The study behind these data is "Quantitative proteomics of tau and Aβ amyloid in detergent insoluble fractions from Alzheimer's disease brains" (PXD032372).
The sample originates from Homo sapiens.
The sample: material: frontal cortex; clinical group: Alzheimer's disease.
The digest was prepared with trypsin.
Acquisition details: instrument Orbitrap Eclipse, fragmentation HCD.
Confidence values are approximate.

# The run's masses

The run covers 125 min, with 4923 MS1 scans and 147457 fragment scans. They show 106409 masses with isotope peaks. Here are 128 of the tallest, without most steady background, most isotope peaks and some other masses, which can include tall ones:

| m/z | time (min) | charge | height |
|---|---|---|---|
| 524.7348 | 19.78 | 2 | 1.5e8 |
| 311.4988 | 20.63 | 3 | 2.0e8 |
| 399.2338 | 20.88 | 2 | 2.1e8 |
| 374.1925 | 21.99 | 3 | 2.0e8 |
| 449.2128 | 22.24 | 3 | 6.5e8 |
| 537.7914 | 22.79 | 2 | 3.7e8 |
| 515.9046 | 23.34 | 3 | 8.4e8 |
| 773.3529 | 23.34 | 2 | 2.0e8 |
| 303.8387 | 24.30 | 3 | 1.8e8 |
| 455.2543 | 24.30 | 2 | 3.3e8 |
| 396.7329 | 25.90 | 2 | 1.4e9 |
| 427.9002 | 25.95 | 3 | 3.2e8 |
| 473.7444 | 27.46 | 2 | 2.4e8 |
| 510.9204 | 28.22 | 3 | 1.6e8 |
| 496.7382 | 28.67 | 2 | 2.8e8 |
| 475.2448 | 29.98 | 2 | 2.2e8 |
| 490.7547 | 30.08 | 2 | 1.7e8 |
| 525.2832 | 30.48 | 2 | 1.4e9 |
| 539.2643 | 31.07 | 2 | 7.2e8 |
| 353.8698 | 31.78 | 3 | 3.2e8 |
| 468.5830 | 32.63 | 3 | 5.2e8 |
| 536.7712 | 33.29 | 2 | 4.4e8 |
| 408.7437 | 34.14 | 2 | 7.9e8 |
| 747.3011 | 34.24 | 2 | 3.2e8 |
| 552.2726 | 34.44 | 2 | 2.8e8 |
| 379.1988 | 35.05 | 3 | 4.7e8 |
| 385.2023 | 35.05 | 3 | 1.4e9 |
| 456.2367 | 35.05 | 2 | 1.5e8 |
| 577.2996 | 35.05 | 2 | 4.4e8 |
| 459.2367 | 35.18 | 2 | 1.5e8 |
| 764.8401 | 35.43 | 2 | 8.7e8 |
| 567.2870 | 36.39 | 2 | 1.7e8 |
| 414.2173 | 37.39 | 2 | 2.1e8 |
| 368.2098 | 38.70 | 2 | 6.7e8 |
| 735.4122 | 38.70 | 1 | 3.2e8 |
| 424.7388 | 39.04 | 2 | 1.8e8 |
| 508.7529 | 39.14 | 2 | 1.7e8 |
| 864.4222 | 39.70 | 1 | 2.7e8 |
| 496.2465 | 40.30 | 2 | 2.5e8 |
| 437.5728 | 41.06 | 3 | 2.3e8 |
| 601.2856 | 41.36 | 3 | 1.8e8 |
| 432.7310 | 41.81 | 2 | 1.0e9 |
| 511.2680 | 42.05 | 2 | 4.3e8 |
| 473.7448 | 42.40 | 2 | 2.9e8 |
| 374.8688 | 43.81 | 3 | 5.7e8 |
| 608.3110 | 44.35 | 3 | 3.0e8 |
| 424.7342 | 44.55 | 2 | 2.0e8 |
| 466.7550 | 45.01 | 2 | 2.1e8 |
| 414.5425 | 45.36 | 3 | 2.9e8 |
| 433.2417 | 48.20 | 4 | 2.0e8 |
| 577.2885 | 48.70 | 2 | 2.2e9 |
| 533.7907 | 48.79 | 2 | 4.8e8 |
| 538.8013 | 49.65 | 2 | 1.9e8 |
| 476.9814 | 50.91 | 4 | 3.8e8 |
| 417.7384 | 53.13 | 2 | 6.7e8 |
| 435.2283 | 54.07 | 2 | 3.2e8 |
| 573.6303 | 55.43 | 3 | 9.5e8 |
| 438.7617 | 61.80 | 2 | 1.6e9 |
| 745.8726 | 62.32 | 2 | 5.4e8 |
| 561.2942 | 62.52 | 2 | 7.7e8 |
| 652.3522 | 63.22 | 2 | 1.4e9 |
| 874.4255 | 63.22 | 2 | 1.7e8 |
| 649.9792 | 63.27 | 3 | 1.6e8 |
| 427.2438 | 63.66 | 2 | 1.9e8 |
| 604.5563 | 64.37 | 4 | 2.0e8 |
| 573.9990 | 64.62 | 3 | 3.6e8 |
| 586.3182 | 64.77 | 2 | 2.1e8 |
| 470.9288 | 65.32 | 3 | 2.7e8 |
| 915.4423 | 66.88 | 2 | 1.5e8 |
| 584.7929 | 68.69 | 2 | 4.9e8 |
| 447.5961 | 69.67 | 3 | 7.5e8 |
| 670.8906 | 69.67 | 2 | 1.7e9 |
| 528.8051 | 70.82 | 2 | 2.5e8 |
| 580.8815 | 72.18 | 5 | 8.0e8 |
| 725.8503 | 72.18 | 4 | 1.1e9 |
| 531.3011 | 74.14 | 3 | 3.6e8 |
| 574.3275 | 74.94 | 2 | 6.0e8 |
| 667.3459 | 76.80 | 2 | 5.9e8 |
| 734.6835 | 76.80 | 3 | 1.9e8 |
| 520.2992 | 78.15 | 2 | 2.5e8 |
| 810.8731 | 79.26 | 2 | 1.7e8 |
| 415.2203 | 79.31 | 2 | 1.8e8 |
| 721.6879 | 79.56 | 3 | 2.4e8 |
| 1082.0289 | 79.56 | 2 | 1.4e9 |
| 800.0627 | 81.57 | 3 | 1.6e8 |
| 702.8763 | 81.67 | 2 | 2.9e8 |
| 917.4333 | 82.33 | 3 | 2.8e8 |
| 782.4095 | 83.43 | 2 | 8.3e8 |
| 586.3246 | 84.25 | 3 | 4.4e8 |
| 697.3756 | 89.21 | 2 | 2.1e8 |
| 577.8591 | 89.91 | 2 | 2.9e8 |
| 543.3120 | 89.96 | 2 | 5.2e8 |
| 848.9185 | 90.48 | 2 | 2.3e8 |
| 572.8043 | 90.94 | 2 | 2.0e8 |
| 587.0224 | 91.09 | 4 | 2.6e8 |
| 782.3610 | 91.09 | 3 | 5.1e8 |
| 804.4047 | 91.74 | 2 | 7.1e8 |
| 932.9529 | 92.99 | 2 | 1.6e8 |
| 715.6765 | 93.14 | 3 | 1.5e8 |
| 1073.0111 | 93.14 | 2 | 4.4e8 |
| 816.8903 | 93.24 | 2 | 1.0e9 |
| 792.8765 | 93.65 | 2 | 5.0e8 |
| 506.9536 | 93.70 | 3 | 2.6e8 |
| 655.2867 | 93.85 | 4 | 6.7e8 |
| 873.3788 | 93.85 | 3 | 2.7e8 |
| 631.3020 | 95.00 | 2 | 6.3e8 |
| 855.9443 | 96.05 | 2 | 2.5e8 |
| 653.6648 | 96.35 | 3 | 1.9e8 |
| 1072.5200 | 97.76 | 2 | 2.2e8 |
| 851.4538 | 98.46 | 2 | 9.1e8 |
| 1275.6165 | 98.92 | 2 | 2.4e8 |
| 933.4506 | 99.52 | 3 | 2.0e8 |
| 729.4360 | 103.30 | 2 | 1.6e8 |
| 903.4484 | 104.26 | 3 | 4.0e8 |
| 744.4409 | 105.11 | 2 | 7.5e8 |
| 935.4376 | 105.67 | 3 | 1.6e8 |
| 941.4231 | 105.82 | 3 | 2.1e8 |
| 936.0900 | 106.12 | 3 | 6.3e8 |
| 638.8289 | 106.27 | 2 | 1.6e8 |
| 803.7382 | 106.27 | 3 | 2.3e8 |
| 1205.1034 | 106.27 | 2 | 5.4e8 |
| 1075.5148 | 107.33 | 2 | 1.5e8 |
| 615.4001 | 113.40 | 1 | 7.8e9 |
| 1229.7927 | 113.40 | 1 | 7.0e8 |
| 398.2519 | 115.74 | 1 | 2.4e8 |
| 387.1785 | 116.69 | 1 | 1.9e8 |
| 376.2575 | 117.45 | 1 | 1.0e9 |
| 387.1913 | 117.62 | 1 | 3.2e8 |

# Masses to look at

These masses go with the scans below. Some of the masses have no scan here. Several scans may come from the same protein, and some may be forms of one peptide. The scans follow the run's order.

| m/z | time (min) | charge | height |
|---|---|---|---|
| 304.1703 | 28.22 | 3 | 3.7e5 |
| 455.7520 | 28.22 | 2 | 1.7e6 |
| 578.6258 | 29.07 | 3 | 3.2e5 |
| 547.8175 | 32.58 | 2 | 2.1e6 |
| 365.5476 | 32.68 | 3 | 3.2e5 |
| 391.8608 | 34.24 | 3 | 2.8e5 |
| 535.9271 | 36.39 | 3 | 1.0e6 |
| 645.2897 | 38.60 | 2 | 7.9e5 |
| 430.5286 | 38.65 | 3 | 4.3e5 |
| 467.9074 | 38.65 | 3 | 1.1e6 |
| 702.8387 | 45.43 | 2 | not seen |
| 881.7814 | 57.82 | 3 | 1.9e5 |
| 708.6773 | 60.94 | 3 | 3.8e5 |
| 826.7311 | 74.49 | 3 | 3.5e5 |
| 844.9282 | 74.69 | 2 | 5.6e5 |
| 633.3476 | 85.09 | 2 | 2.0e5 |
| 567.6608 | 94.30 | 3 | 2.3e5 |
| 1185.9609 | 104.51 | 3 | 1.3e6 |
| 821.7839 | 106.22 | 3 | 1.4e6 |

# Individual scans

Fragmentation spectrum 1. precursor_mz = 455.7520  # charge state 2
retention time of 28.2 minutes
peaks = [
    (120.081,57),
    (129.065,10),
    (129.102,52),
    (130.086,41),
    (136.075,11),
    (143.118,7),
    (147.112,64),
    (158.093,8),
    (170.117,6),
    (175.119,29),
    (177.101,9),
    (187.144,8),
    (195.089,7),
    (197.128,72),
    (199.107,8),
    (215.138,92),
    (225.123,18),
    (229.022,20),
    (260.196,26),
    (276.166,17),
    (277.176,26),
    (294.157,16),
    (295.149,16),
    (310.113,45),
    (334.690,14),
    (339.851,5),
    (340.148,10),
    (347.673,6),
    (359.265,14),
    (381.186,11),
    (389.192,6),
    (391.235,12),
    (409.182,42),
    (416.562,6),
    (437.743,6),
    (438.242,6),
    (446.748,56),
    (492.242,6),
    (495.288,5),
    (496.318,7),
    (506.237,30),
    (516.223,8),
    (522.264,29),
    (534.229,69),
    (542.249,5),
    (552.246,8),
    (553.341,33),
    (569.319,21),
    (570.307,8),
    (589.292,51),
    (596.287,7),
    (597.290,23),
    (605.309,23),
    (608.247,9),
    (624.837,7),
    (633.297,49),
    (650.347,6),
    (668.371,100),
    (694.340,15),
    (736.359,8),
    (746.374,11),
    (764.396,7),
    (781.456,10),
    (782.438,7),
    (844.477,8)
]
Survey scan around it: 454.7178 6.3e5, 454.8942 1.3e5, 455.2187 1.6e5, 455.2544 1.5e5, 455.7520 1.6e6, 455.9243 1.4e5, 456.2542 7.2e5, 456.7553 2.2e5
Top hit: ELDGHVLK
Probability: 99%
Ion assignments: y1-18 129.102 | y1-17 130.086 | y1 147.112 | internal-GH 195.089 | a2 215.138 | b2-18 225.123 | y2 260.196 | y5^2+ 277.176 | internal-GHV 294.157 | internal-DGH 310.113 | y6^2+ 334.690 | b3-18 340.148 | y3 359.265 | y7^2+ 391.235 | internal-DGHV 409.182 | p-18^2+ 446.748 | y4 496.318 | b5-18 534.229 | b5 552.246 | y5 553.341 | b6-18 633.297 | y6 668.371 | b7-18 746.374 | b7 764.396 | y7 781.456

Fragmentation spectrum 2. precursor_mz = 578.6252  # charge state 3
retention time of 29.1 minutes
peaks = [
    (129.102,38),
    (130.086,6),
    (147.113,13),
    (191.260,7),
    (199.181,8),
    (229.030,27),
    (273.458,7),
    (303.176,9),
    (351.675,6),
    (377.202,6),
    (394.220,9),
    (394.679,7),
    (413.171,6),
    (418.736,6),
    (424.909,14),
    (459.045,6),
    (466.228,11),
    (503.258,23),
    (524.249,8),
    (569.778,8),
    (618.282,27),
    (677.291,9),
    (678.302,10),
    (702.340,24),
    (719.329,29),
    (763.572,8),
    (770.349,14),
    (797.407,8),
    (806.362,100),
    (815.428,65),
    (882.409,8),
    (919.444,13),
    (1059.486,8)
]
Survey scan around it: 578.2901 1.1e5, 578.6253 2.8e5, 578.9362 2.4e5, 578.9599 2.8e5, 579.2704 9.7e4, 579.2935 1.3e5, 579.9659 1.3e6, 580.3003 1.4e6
Top hit: KKADGSDLISTDAEQR
Probability: 99%
Ion assignments: b2^2+ 129.102 | y2 303.176 | b7^2+ 351.675 | y7-18^2+ 394.679 | y4 503.258 | y5 618.282 | b7 702.340 | y6 719.329 | b8-18 797.407 | y7 806.362 | b8 815.428 | y8 919.444

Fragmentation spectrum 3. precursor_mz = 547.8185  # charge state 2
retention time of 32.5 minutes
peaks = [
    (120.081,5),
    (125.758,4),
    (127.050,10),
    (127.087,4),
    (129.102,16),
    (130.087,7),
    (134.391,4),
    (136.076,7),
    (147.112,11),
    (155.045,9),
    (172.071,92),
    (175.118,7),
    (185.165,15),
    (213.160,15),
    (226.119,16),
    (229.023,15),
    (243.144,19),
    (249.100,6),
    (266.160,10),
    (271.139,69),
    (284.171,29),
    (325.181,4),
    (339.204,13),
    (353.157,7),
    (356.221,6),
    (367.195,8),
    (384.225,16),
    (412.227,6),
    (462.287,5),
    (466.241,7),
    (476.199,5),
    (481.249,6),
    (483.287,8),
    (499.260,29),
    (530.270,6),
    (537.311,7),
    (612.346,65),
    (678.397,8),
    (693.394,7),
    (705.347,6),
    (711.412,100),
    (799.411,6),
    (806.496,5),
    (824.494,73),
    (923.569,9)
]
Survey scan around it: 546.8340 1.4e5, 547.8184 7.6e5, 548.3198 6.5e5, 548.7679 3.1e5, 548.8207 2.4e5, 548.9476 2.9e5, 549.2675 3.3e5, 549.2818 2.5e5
Top hit: GNVLVLSQHK
Probability: 99%
Ion assignments: y1-18 129.102 | y1-17 130.087 | y1 147.112 | b2-17 155.045 | b2 172.071 | internal-VL-28 185.165 | internal-VL 213.160 | a3 243.144 | y2-18 266.160 | b3 271.139 | y2 284.171 | internal-SQH 353.157 | b4-17 367.195 | b4 384.225 | y3 412.227 | y8^2+ 462.287 | internal-LSQH 466.241 | y4-18 481.249 | b5 483.287 | y4 499.260 | y5 612.346 | y6-18 693.394 | y6 711.412 | y7-18 806.496 | y7 824.494 | y8 923.569

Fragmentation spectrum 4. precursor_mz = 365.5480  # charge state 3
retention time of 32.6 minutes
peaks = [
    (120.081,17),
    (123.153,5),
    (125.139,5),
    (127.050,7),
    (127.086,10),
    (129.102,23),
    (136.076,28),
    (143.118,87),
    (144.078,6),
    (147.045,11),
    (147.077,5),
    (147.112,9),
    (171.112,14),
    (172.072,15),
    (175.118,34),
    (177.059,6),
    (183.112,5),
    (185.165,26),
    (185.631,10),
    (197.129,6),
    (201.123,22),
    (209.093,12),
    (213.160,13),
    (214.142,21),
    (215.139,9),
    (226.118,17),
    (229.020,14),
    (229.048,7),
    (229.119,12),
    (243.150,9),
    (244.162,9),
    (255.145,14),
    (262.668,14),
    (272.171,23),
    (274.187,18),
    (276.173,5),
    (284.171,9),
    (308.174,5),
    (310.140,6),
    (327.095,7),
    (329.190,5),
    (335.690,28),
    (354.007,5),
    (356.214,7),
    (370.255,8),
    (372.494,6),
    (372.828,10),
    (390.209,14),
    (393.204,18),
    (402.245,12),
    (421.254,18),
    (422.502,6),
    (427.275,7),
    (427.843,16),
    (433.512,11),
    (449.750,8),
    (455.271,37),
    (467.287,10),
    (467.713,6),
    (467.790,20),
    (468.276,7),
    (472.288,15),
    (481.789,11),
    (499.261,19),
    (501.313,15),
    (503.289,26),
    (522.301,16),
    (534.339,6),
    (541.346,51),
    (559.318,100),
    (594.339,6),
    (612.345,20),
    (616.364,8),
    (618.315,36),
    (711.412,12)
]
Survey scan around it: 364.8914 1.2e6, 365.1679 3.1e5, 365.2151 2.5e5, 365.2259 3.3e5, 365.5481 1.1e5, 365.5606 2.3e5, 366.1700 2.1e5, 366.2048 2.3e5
The same neutral mass as scan 3, at another charge and at about the same time. Recurring here: scan 3's b2, y1, y2, y4, y5 and y6.
Top hit: GNVLVLSQHK
Probability: 90%
Ion assignments: y1-18 129.102 | a2 144.078 | y1 147.112 | b2 172.072 | y2 284.171 | y4 499.261 | y5-18 594.339 | y5 612.345 | y6 711.412

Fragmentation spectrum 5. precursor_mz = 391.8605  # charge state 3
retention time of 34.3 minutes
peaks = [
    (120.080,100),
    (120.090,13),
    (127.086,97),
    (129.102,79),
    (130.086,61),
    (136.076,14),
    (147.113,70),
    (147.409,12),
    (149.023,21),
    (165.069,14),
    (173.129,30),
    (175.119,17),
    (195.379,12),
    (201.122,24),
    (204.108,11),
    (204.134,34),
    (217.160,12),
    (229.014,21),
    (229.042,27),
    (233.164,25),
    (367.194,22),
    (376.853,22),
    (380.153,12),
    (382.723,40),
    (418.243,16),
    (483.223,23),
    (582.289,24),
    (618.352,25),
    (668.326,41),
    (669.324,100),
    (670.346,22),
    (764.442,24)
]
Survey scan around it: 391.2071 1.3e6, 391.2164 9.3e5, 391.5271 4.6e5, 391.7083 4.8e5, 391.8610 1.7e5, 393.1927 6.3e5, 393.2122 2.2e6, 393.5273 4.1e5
Top hit: not identified

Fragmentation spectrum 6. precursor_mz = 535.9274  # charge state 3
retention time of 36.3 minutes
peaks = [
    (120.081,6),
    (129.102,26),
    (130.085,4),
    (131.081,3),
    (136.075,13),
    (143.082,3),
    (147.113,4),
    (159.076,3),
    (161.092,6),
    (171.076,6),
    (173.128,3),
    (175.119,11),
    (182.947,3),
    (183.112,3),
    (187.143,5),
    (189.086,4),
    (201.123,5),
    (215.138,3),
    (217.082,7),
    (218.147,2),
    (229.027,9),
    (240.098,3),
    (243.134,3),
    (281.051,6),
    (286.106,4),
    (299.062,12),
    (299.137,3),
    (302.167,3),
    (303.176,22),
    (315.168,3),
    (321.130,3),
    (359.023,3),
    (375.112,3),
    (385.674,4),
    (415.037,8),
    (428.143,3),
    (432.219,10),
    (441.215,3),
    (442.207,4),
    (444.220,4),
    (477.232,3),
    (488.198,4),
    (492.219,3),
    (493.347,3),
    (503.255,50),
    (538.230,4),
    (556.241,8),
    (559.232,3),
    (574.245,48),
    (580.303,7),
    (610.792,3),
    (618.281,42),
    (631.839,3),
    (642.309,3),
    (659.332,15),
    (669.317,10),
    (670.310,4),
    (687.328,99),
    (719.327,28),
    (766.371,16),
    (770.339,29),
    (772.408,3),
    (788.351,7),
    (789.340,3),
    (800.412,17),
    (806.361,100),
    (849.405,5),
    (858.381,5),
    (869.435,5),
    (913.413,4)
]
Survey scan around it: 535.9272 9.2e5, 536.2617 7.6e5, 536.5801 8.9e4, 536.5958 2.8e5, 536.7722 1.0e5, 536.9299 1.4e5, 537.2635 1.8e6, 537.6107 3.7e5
Against scan 2, this peptide measures about 128.09 Da lighter. The peaks in common include scan 2's y2, y4, y5, y6 and y7. Shifted by that mass: that scan's b7 to 574.245 (b6 here), b8 to 687.328 (b7 here).
Top hit: KADGSDLISTDAEQR
Probability: 99%
Ion assignments: internal-ST-28 161.092 | internal-ST-18 171.076 | internal-IS-28 173.128 | y1 175.119 | b2-17 183.112 | internal-ST 189.086 | internal-IS 201.123 | internal-TD 217.082 | internal-IST 302.167 | y2 303.176 | b3 315.168 | internal-DGSD 375.112 | y3 432.219 | y4 503.255 | b6 574.245 | y5 618.281 | a7 659.332 | b7-18 669.317 | b7 687.328 | y6 719.327 | y7-18 788.351 | y7-17 789.340 | b8 800.412 | y7 806.361 | b9-18 869.435

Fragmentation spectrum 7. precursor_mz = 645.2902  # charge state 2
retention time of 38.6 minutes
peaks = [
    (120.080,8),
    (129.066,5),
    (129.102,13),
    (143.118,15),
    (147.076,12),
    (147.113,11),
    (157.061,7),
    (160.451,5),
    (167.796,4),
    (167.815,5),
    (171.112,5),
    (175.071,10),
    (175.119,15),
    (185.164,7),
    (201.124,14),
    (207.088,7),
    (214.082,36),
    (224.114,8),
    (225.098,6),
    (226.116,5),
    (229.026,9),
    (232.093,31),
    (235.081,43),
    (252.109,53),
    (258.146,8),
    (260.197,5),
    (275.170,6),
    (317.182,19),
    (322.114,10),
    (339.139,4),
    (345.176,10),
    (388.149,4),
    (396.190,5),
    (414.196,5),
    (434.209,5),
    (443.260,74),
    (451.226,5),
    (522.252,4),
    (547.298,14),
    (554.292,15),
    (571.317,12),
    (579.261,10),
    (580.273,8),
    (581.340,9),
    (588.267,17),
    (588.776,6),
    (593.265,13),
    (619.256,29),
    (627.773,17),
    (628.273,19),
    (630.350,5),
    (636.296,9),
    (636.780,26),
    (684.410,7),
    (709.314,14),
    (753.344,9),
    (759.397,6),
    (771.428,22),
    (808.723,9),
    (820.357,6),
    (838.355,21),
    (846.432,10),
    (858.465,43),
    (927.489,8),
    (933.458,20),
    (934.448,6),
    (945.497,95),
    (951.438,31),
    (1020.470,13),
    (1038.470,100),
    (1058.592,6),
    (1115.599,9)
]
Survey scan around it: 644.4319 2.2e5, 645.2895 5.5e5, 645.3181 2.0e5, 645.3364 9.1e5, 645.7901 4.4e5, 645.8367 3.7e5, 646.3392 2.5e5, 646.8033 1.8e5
Top hit: NHSLEEEFER
Probability: 99%
Ion assignments: F immonium 120.080 | y1 175.119 | a2 224.114 | b2-17 235.081 | b2 252.109 | b3-17 322.114 | b3 339.139 | b4-18 434.209 | y3 451.226 | y9-18^2+ 579.261 | y4 580.273 | y9^2+ 588.267 | p-17^2+ 636.780 | y5 709.314 | y6 838.355 | y7 951.438 | y8-18 1020.470 | y8 1038.470

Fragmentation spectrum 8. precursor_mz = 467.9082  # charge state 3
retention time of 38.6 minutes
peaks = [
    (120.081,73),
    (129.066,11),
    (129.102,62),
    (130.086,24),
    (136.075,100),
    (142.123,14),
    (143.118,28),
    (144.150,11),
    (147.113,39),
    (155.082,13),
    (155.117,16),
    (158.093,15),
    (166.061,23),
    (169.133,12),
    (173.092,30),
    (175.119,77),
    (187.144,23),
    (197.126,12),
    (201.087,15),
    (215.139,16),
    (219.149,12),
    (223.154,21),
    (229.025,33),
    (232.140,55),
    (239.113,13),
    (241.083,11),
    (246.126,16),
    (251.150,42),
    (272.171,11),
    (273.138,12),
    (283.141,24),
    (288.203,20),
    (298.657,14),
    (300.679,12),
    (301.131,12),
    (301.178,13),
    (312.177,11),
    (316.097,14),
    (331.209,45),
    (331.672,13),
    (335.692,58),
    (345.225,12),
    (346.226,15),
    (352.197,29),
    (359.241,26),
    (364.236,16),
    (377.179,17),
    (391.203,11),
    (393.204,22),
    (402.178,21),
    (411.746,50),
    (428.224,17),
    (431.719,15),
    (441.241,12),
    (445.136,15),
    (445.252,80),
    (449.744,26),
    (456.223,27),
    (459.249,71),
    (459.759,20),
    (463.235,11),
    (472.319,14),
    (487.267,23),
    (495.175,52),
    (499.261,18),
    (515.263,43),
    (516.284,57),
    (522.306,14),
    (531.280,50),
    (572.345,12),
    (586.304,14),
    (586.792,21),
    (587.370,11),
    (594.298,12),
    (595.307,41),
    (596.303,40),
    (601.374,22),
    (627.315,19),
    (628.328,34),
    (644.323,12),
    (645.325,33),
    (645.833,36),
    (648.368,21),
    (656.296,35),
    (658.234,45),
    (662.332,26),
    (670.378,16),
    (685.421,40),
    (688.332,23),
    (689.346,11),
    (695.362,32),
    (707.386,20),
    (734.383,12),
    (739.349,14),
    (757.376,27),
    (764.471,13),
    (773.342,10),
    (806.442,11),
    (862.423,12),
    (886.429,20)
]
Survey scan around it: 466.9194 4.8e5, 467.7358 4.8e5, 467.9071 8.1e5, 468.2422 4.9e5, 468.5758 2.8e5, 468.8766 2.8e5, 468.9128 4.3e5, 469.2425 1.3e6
Top hit: LTHYIEEANVGR
Probability: 99%
Ion assignments: Y immonium 136.075 | y1-17 158.093 | y1 175.119 | a2 187.144 | b2-18 197.126 | b2 215.139 | y2 232.140 | y3 331.209 | b3 352.197 | internal-THY 402.178 | y4-17 428.224 | y4 445.252 | a4 487.267 | y5-17 499.261 | b4 515.263 | y5 516.284 | y10^2+ 594.298 | y6-18 627.315 | y6 645.325 | b7 886.429

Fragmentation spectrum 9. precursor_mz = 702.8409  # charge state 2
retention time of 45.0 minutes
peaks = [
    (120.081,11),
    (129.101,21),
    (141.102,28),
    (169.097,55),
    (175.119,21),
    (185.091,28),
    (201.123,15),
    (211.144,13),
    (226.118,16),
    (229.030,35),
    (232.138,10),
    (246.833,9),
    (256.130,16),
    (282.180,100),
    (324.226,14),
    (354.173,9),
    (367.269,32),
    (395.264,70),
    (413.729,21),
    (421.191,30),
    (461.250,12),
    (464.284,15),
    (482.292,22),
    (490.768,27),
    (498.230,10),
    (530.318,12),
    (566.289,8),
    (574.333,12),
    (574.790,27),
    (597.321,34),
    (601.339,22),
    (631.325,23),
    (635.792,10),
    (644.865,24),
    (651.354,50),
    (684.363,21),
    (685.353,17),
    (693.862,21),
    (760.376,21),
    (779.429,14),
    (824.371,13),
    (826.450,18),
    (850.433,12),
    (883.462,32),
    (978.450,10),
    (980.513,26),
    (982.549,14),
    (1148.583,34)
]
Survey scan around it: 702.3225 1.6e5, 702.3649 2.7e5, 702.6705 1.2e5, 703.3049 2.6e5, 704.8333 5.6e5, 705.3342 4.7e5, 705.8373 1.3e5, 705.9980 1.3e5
Top hit: unknown

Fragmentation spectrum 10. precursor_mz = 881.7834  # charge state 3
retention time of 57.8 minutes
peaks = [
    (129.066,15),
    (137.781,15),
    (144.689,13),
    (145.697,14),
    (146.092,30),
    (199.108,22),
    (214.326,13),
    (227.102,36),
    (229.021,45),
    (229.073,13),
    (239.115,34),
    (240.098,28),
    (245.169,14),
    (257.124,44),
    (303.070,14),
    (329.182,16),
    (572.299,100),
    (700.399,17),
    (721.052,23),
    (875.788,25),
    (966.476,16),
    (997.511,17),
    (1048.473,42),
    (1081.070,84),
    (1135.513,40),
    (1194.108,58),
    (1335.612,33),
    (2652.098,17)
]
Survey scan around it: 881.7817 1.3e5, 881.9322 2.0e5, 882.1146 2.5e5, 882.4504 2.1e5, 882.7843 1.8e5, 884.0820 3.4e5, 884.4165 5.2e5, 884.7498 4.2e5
Top hit: QQPEPASELGHSLNENVLKPAQEK
Probability: 60%
Ion assignments: internal-PE-28 199.108 | internal-PE 227.102 | b2-18 239.115 | b2-17 240.098 | b2 257.124 | y5 572.299 | y6 700.399 | p-18^3+ 875.788 | y20^2+ 1081.070 | y22^2+ 1194.108

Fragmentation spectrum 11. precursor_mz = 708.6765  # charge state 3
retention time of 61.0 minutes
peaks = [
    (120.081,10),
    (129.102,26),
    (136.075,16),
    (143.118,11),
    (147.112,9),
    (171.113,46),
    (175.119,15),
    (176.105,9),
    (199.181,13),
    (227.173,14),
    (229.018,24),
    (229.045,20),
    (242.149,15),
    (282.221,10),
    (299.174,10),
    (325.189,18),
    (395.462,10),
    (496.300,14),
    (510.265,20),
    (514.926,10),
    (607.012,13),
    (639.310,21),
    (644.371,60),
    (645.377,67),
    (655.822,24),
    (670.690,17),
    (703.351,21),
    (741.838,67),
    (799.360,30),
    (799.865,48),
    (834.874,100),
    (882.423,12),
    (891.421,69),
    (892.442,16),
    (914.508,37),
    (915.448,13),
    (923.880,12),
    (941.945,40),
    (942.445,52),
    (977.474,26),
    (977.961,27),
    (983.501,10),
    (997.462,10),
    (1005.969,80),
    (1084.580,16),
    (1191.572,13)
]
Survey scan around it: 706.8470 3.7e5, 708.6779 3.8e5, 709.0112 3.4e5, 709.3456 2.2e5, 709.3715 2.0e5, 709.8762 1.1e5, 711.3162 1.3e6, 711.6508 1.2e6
Top hit: LGATLAN(deam)GDRSEEAVEAYTR
Probability: 99%
Ion assignments: Y immonium 136.075 | a2 143.118 | b2 171.113 | y1 175.119 | b3 242.149 | b4-18 325.189 | y4 510.265 | y5 639.310 | y11^2+ 655.822 | y13^2+ 741.838 | y14^2+ 799.360 | y14^2+ M+1 799.865 | y15^2+ 834.874 | y16-18^2+ 882.423 | y16^2+ 891.421 | y17^2+ 941.945 | y17^2+ M+1 942.445 | y18^2+ 977.474 | y19-17^2+ 997.462 | y19^2+ 1005.969

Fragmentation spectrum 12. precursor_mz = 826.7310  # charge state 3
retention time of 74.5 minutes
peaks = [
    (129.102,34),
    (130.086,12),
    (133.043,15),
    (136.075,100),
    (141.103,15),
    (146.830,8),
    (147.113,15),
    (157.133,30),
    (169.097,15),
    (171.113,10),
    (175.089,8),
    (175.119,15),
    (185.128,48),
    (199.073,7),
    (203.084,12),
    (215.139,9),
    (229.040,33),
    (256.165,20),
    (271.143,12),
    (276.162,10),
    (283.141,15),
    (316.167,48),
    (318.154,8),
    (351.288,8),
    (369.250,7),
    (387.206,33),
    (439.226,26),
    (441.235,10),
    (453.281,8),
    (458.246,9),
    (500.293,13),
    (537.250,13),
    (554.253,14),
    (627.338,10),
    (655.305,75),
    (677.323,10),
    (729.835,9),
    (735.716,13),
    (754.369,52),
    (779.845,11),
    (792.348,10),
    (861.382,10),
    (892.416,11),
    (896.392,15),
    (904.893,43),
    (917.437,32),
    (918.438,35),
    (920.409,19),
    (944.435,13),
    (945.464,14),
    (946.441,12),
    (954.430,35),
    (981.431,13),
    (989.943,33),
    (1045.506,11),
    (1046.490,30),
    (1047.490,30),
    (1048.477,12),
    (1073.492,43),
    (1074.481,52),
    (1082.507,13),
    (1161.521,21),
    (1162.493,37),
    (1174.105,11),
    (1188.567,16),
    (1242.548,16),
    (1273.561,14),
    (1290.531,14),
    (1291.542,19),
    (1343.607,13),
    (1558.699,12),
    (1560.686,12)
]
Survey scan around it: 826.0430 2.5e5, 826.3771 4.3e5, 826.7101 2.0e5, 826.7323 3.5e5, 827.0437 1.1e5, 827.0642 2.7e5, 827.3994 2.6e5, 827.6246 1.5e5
Top hit: ALMALAVSYTNTGHQQDAC(cam)DALK
Probability: 99%
Ion assignments: y1-18 129.102 | y1-17 130.086 | C(cam) immonium 133.043 | Y immonium 136.075 | y1 147.113 | a2 157.133 | internal-AV 171.113 | internal-MA-28 175.089 | b2 185.128 | internal-MA 203.084 | internal-ALA 256.165 | b3 316.167 | b4 387.206 | b5 500.293 | y6 677.323 | y14^2+ 779.845 | y7 792.348 | y15^2+ 861.382 | b17-18^2+ 892.416 | y16-17^2+ 896.392 | y16^2+ 904.893 | y8 920.409 | y17^2+ 954.430 | y18-17^2+ 981.431 | y18^2+ 989.943 | y19^2+ 1046.490 | y9 1048.477 | y20-17^2+ 1073.492 | b20^2+ 1074.481 | y11 1242.548 | y12 1343.607 | y14 1558.699
Likely also present: ITQHFSTEEIEDEYVTDYTR, charge 3, m/z 826.04; its peaks: y1 175.119 | b2 215.139 | y3 439.226 | y4 554.253 | y5 655.305 | y6 754.369 | y7 917.437

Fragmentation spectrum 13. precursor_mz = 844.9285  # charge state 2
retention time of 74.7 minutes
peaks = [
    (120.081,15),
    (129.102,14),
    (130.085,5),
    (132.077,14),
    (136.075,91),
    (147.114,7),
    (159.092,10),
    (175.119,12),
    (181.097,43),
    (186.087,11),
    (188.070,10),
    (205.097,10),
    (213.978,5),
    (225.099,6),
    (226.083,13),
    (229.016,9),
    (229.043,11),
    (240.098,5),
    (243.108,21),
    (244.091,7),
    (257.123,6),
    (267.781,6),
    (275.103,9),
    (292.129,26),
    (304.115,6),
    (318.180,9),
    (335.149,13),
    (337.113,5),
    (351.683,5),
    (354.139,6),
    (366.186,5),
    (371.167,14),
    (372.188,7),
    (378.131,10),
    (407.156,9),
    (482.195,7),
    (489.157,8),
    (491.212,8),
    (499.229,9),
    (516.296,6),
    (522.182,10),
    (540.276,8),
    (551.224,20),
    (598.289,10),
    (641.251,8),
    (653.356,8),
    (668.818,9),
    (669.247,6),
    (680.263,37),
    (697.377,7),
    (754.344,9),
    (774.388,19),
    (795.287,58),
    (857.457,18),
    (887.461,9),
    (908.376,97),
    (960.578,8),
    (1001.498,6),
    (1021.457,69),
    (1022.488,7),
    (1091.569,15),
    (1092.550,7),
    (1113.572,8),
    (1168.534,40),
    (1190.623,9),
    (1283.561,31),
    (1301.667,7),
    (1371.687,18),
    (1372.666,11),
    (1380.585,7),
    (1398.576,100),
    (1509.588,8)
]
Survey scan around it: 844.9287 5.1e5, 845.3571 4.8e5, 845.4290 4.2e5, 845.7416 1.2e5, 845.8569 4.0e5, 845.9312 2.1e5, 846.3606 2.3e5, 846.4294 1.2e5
Top hit: NQQQVPHPAISGNIW
Probability: 99%
Ion assignments: W immonium 159.092 | y1 205.097 | b2-18 225.099 | b2-17 226.083 | b2 243.108 | y2 318.180 | b3-17 354.139 | b3 371.167 | b4-17 482.195 | b4 499.229 | b5 598.289 | y8 857.457 | y10 1091.569 | b10 1113.572 | y11 1190.623 | y12-17 1301.667 | b13 1371.687

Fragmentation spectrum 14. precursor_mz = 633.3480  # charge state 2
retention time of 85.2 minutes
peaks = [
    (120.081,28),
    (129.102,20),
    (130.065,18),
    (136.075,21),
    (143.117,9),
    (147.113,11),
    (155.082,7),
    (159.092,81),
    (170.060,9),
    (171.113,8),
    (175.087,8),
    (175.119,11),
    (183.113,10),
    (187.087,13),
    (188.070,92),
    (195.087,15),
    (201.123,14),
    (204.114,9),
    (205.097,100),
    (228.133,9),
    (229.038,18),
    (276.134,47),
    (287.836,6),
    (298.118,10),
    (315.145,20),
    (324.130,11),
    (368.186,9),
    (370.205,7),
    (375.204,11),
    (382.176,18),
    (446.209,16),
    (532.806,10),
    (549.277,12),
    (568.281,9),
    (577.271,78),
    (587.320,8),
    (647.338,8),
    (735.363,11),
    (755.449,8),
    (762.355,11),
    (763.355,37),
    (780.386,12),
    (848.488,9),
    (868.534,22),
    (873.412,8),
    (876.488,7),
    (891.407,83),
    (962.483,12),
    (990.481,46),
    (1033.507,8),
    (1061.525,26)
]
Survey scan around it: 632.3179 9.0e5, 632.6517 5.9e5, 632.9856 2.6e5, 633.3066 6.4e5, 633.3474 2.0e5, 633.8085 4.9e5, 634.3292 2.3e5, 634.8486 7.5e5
Top hit: no confident match

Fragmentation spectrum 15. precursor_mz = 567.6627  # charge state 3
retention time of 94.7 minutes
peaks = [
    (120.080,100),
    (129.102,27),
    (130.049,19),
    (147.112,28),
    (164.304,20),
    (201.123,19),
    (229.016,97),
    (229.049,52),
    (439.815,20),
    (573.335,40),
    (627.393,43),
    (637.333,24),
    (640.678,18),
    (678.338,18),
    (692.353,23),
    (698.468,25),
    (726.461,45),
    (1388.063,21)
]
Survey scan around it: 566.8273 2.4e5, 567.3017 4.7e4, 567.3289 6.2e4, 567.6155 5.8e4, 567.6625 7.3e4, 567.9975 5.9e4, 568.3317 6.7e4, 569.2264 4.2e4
Top hit: none found

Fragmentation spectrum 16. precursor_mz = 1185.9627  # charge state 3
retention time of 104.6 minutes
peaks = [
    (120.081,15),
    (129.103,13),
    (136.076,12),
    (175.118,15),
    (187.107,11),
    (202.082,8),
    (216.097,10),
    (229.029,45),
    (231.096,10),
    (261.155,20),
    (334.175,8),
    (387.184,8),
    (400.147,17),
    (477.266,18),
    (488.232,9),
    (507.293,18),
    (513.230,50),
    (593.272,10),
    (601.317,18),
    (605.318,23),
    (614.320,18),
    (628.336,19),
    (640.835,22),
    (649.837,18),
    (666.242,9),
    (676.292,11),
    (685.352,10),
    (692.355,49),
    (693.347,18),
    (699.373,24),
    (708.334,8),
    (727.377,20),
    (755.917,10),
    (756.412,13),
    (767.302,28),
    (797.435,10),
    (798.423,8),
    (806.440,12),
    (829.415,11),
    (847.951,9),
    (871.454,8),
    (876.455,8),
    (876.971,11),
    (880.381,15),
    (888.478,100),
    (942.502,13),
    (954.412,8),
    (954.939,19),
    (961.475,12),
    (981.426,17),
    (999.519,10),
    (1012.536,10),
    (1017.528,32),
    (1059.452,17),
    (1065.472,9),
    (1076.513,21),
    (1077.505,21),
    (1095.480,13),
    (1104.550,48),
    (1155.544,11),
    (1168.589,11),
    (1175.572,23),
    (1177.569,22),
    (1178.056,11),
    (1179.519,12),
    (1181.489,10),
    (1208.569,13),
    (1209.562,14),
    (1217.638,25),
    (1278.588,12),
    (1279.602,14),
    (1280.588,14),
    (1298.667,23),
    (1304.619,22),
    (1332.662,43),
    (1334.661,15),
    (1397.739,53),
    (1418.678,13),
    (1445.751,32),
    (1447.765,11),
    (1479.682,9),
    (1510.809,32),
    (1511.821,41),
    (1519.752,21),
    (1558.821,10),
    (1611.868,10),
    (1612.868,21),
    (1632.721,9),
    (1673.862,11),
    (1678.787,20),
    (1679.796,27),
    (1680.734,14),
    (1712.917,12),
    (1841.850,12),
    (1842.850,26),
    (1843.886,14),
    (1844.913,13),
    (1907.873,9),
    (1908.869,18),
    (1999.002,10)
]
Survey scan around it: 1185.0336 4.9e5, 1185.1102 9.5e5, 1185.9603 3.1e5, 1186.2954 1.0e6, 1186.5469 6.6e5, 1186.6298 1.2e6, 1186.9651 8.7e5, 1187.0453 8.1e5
Top hit: SEAIARPVTSNTAVLTTGLDLLDLSEPVSQTQTK
Probability: 99%
Ion assignments: y1-18 129.103 | internal-TGLD 387.184 | y4 477.266 | y5 605.318 | b12^2+ 614.320 | b6 628.336 | b13-18^2+ 640.835 | b13^2+ 649.837 | y6 692.355 | b14^2+ 699.373 | b15^2+ 755.917 | b15^2+ M+1 756.412 | b16-18^2+ 797.435 | b16^2+ 806.440 | b17-18^2+ 847.951 | y8-17 871.454 | b18-18^2+ 876.455 | b18-17^2+ 876.971 | y8 888.478 | b20^2+ 999.519 | b10 1012.536 | y9 1017.528 | y10 1104.550 | y11 1217.638 | b13 1298.667 | y12 1332.662 | b14 1397.739 | y13 1445.751 | b15 1510.809 | b15 M+1 1511.821 | y14 1558.821 | b16 1611.868 | y15 1673.862 | b17 1712.917

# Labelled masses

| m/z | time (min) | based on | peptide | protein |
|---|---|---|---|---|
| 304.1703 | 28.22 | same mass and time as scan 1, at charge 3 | ELDGHVLK | PUM1 (or a close relative) |
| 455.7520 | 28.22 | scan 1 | ELDGHVLK | PUM1 (or a close relative) |
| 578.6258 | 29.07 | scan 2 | KKADGSDLISTDAEQR | PEX5L |
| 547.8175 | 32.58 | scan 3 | GNVLVLSQHK | PUM1 |
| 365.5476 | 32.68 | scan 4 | GNVLVLSQHK | PUM1 |
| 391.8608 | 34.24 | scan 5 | unlabelled | - |
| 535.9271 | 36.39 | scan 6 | KADGSDLISTDAEQR | PEX5L |
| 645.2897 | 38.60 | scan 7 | NHSLEEEFER | PEX5L |
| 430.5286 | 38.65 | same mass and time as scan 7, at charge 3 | NHSLEEEFER | PEX5L |
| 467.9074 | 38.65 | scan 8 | LTHYIEEANVGR | DCAF10 |
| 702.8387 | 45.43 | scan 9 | unlabelled | - |
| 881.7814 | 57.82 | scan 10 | QQPEPASELGHSLNENVLKPAQEK (uncertain) | a variant or close relative of ARFGAP1, if the peptide is right |
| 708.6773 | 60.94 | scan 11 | LGATLAN(deam)GDRSEEAVEAYTR | PEX5L |
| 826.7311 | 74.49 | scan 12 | ALMALAVSYTNTGHQQDAC(cam)DALK | PEX5L |
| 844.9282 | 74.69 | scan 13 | NQQQVPHPAISGNIW | PEX5L |
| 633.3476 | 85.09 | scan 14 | unlabelled | - |
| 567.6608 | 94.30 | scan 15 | unlabelled | - |
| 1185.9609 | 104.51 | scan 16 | SEAIARPVTSNTAVLTTGLDLLDLSEPVSQTQTK | PEX5L |
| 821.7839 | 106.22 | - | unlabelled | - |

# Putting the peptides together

- Scans 1, 3 and 4: 2 peptides of Pumilio homolog 1 (PUM1, Q14671). These scans cover residues 956-963 and 1067-1076 of its 1186 residues. 1 of the peptides could also come from a close relative.
- Scans 2, 6, 7, 11, 12, 13 and 16: 7 peptides of PEX5-related protein (PEX5L, Q8IYB4). These scans cover residues 91-124, 139-154, 259-268, 396-418, 514-533 and 577-591 of its 626 residues.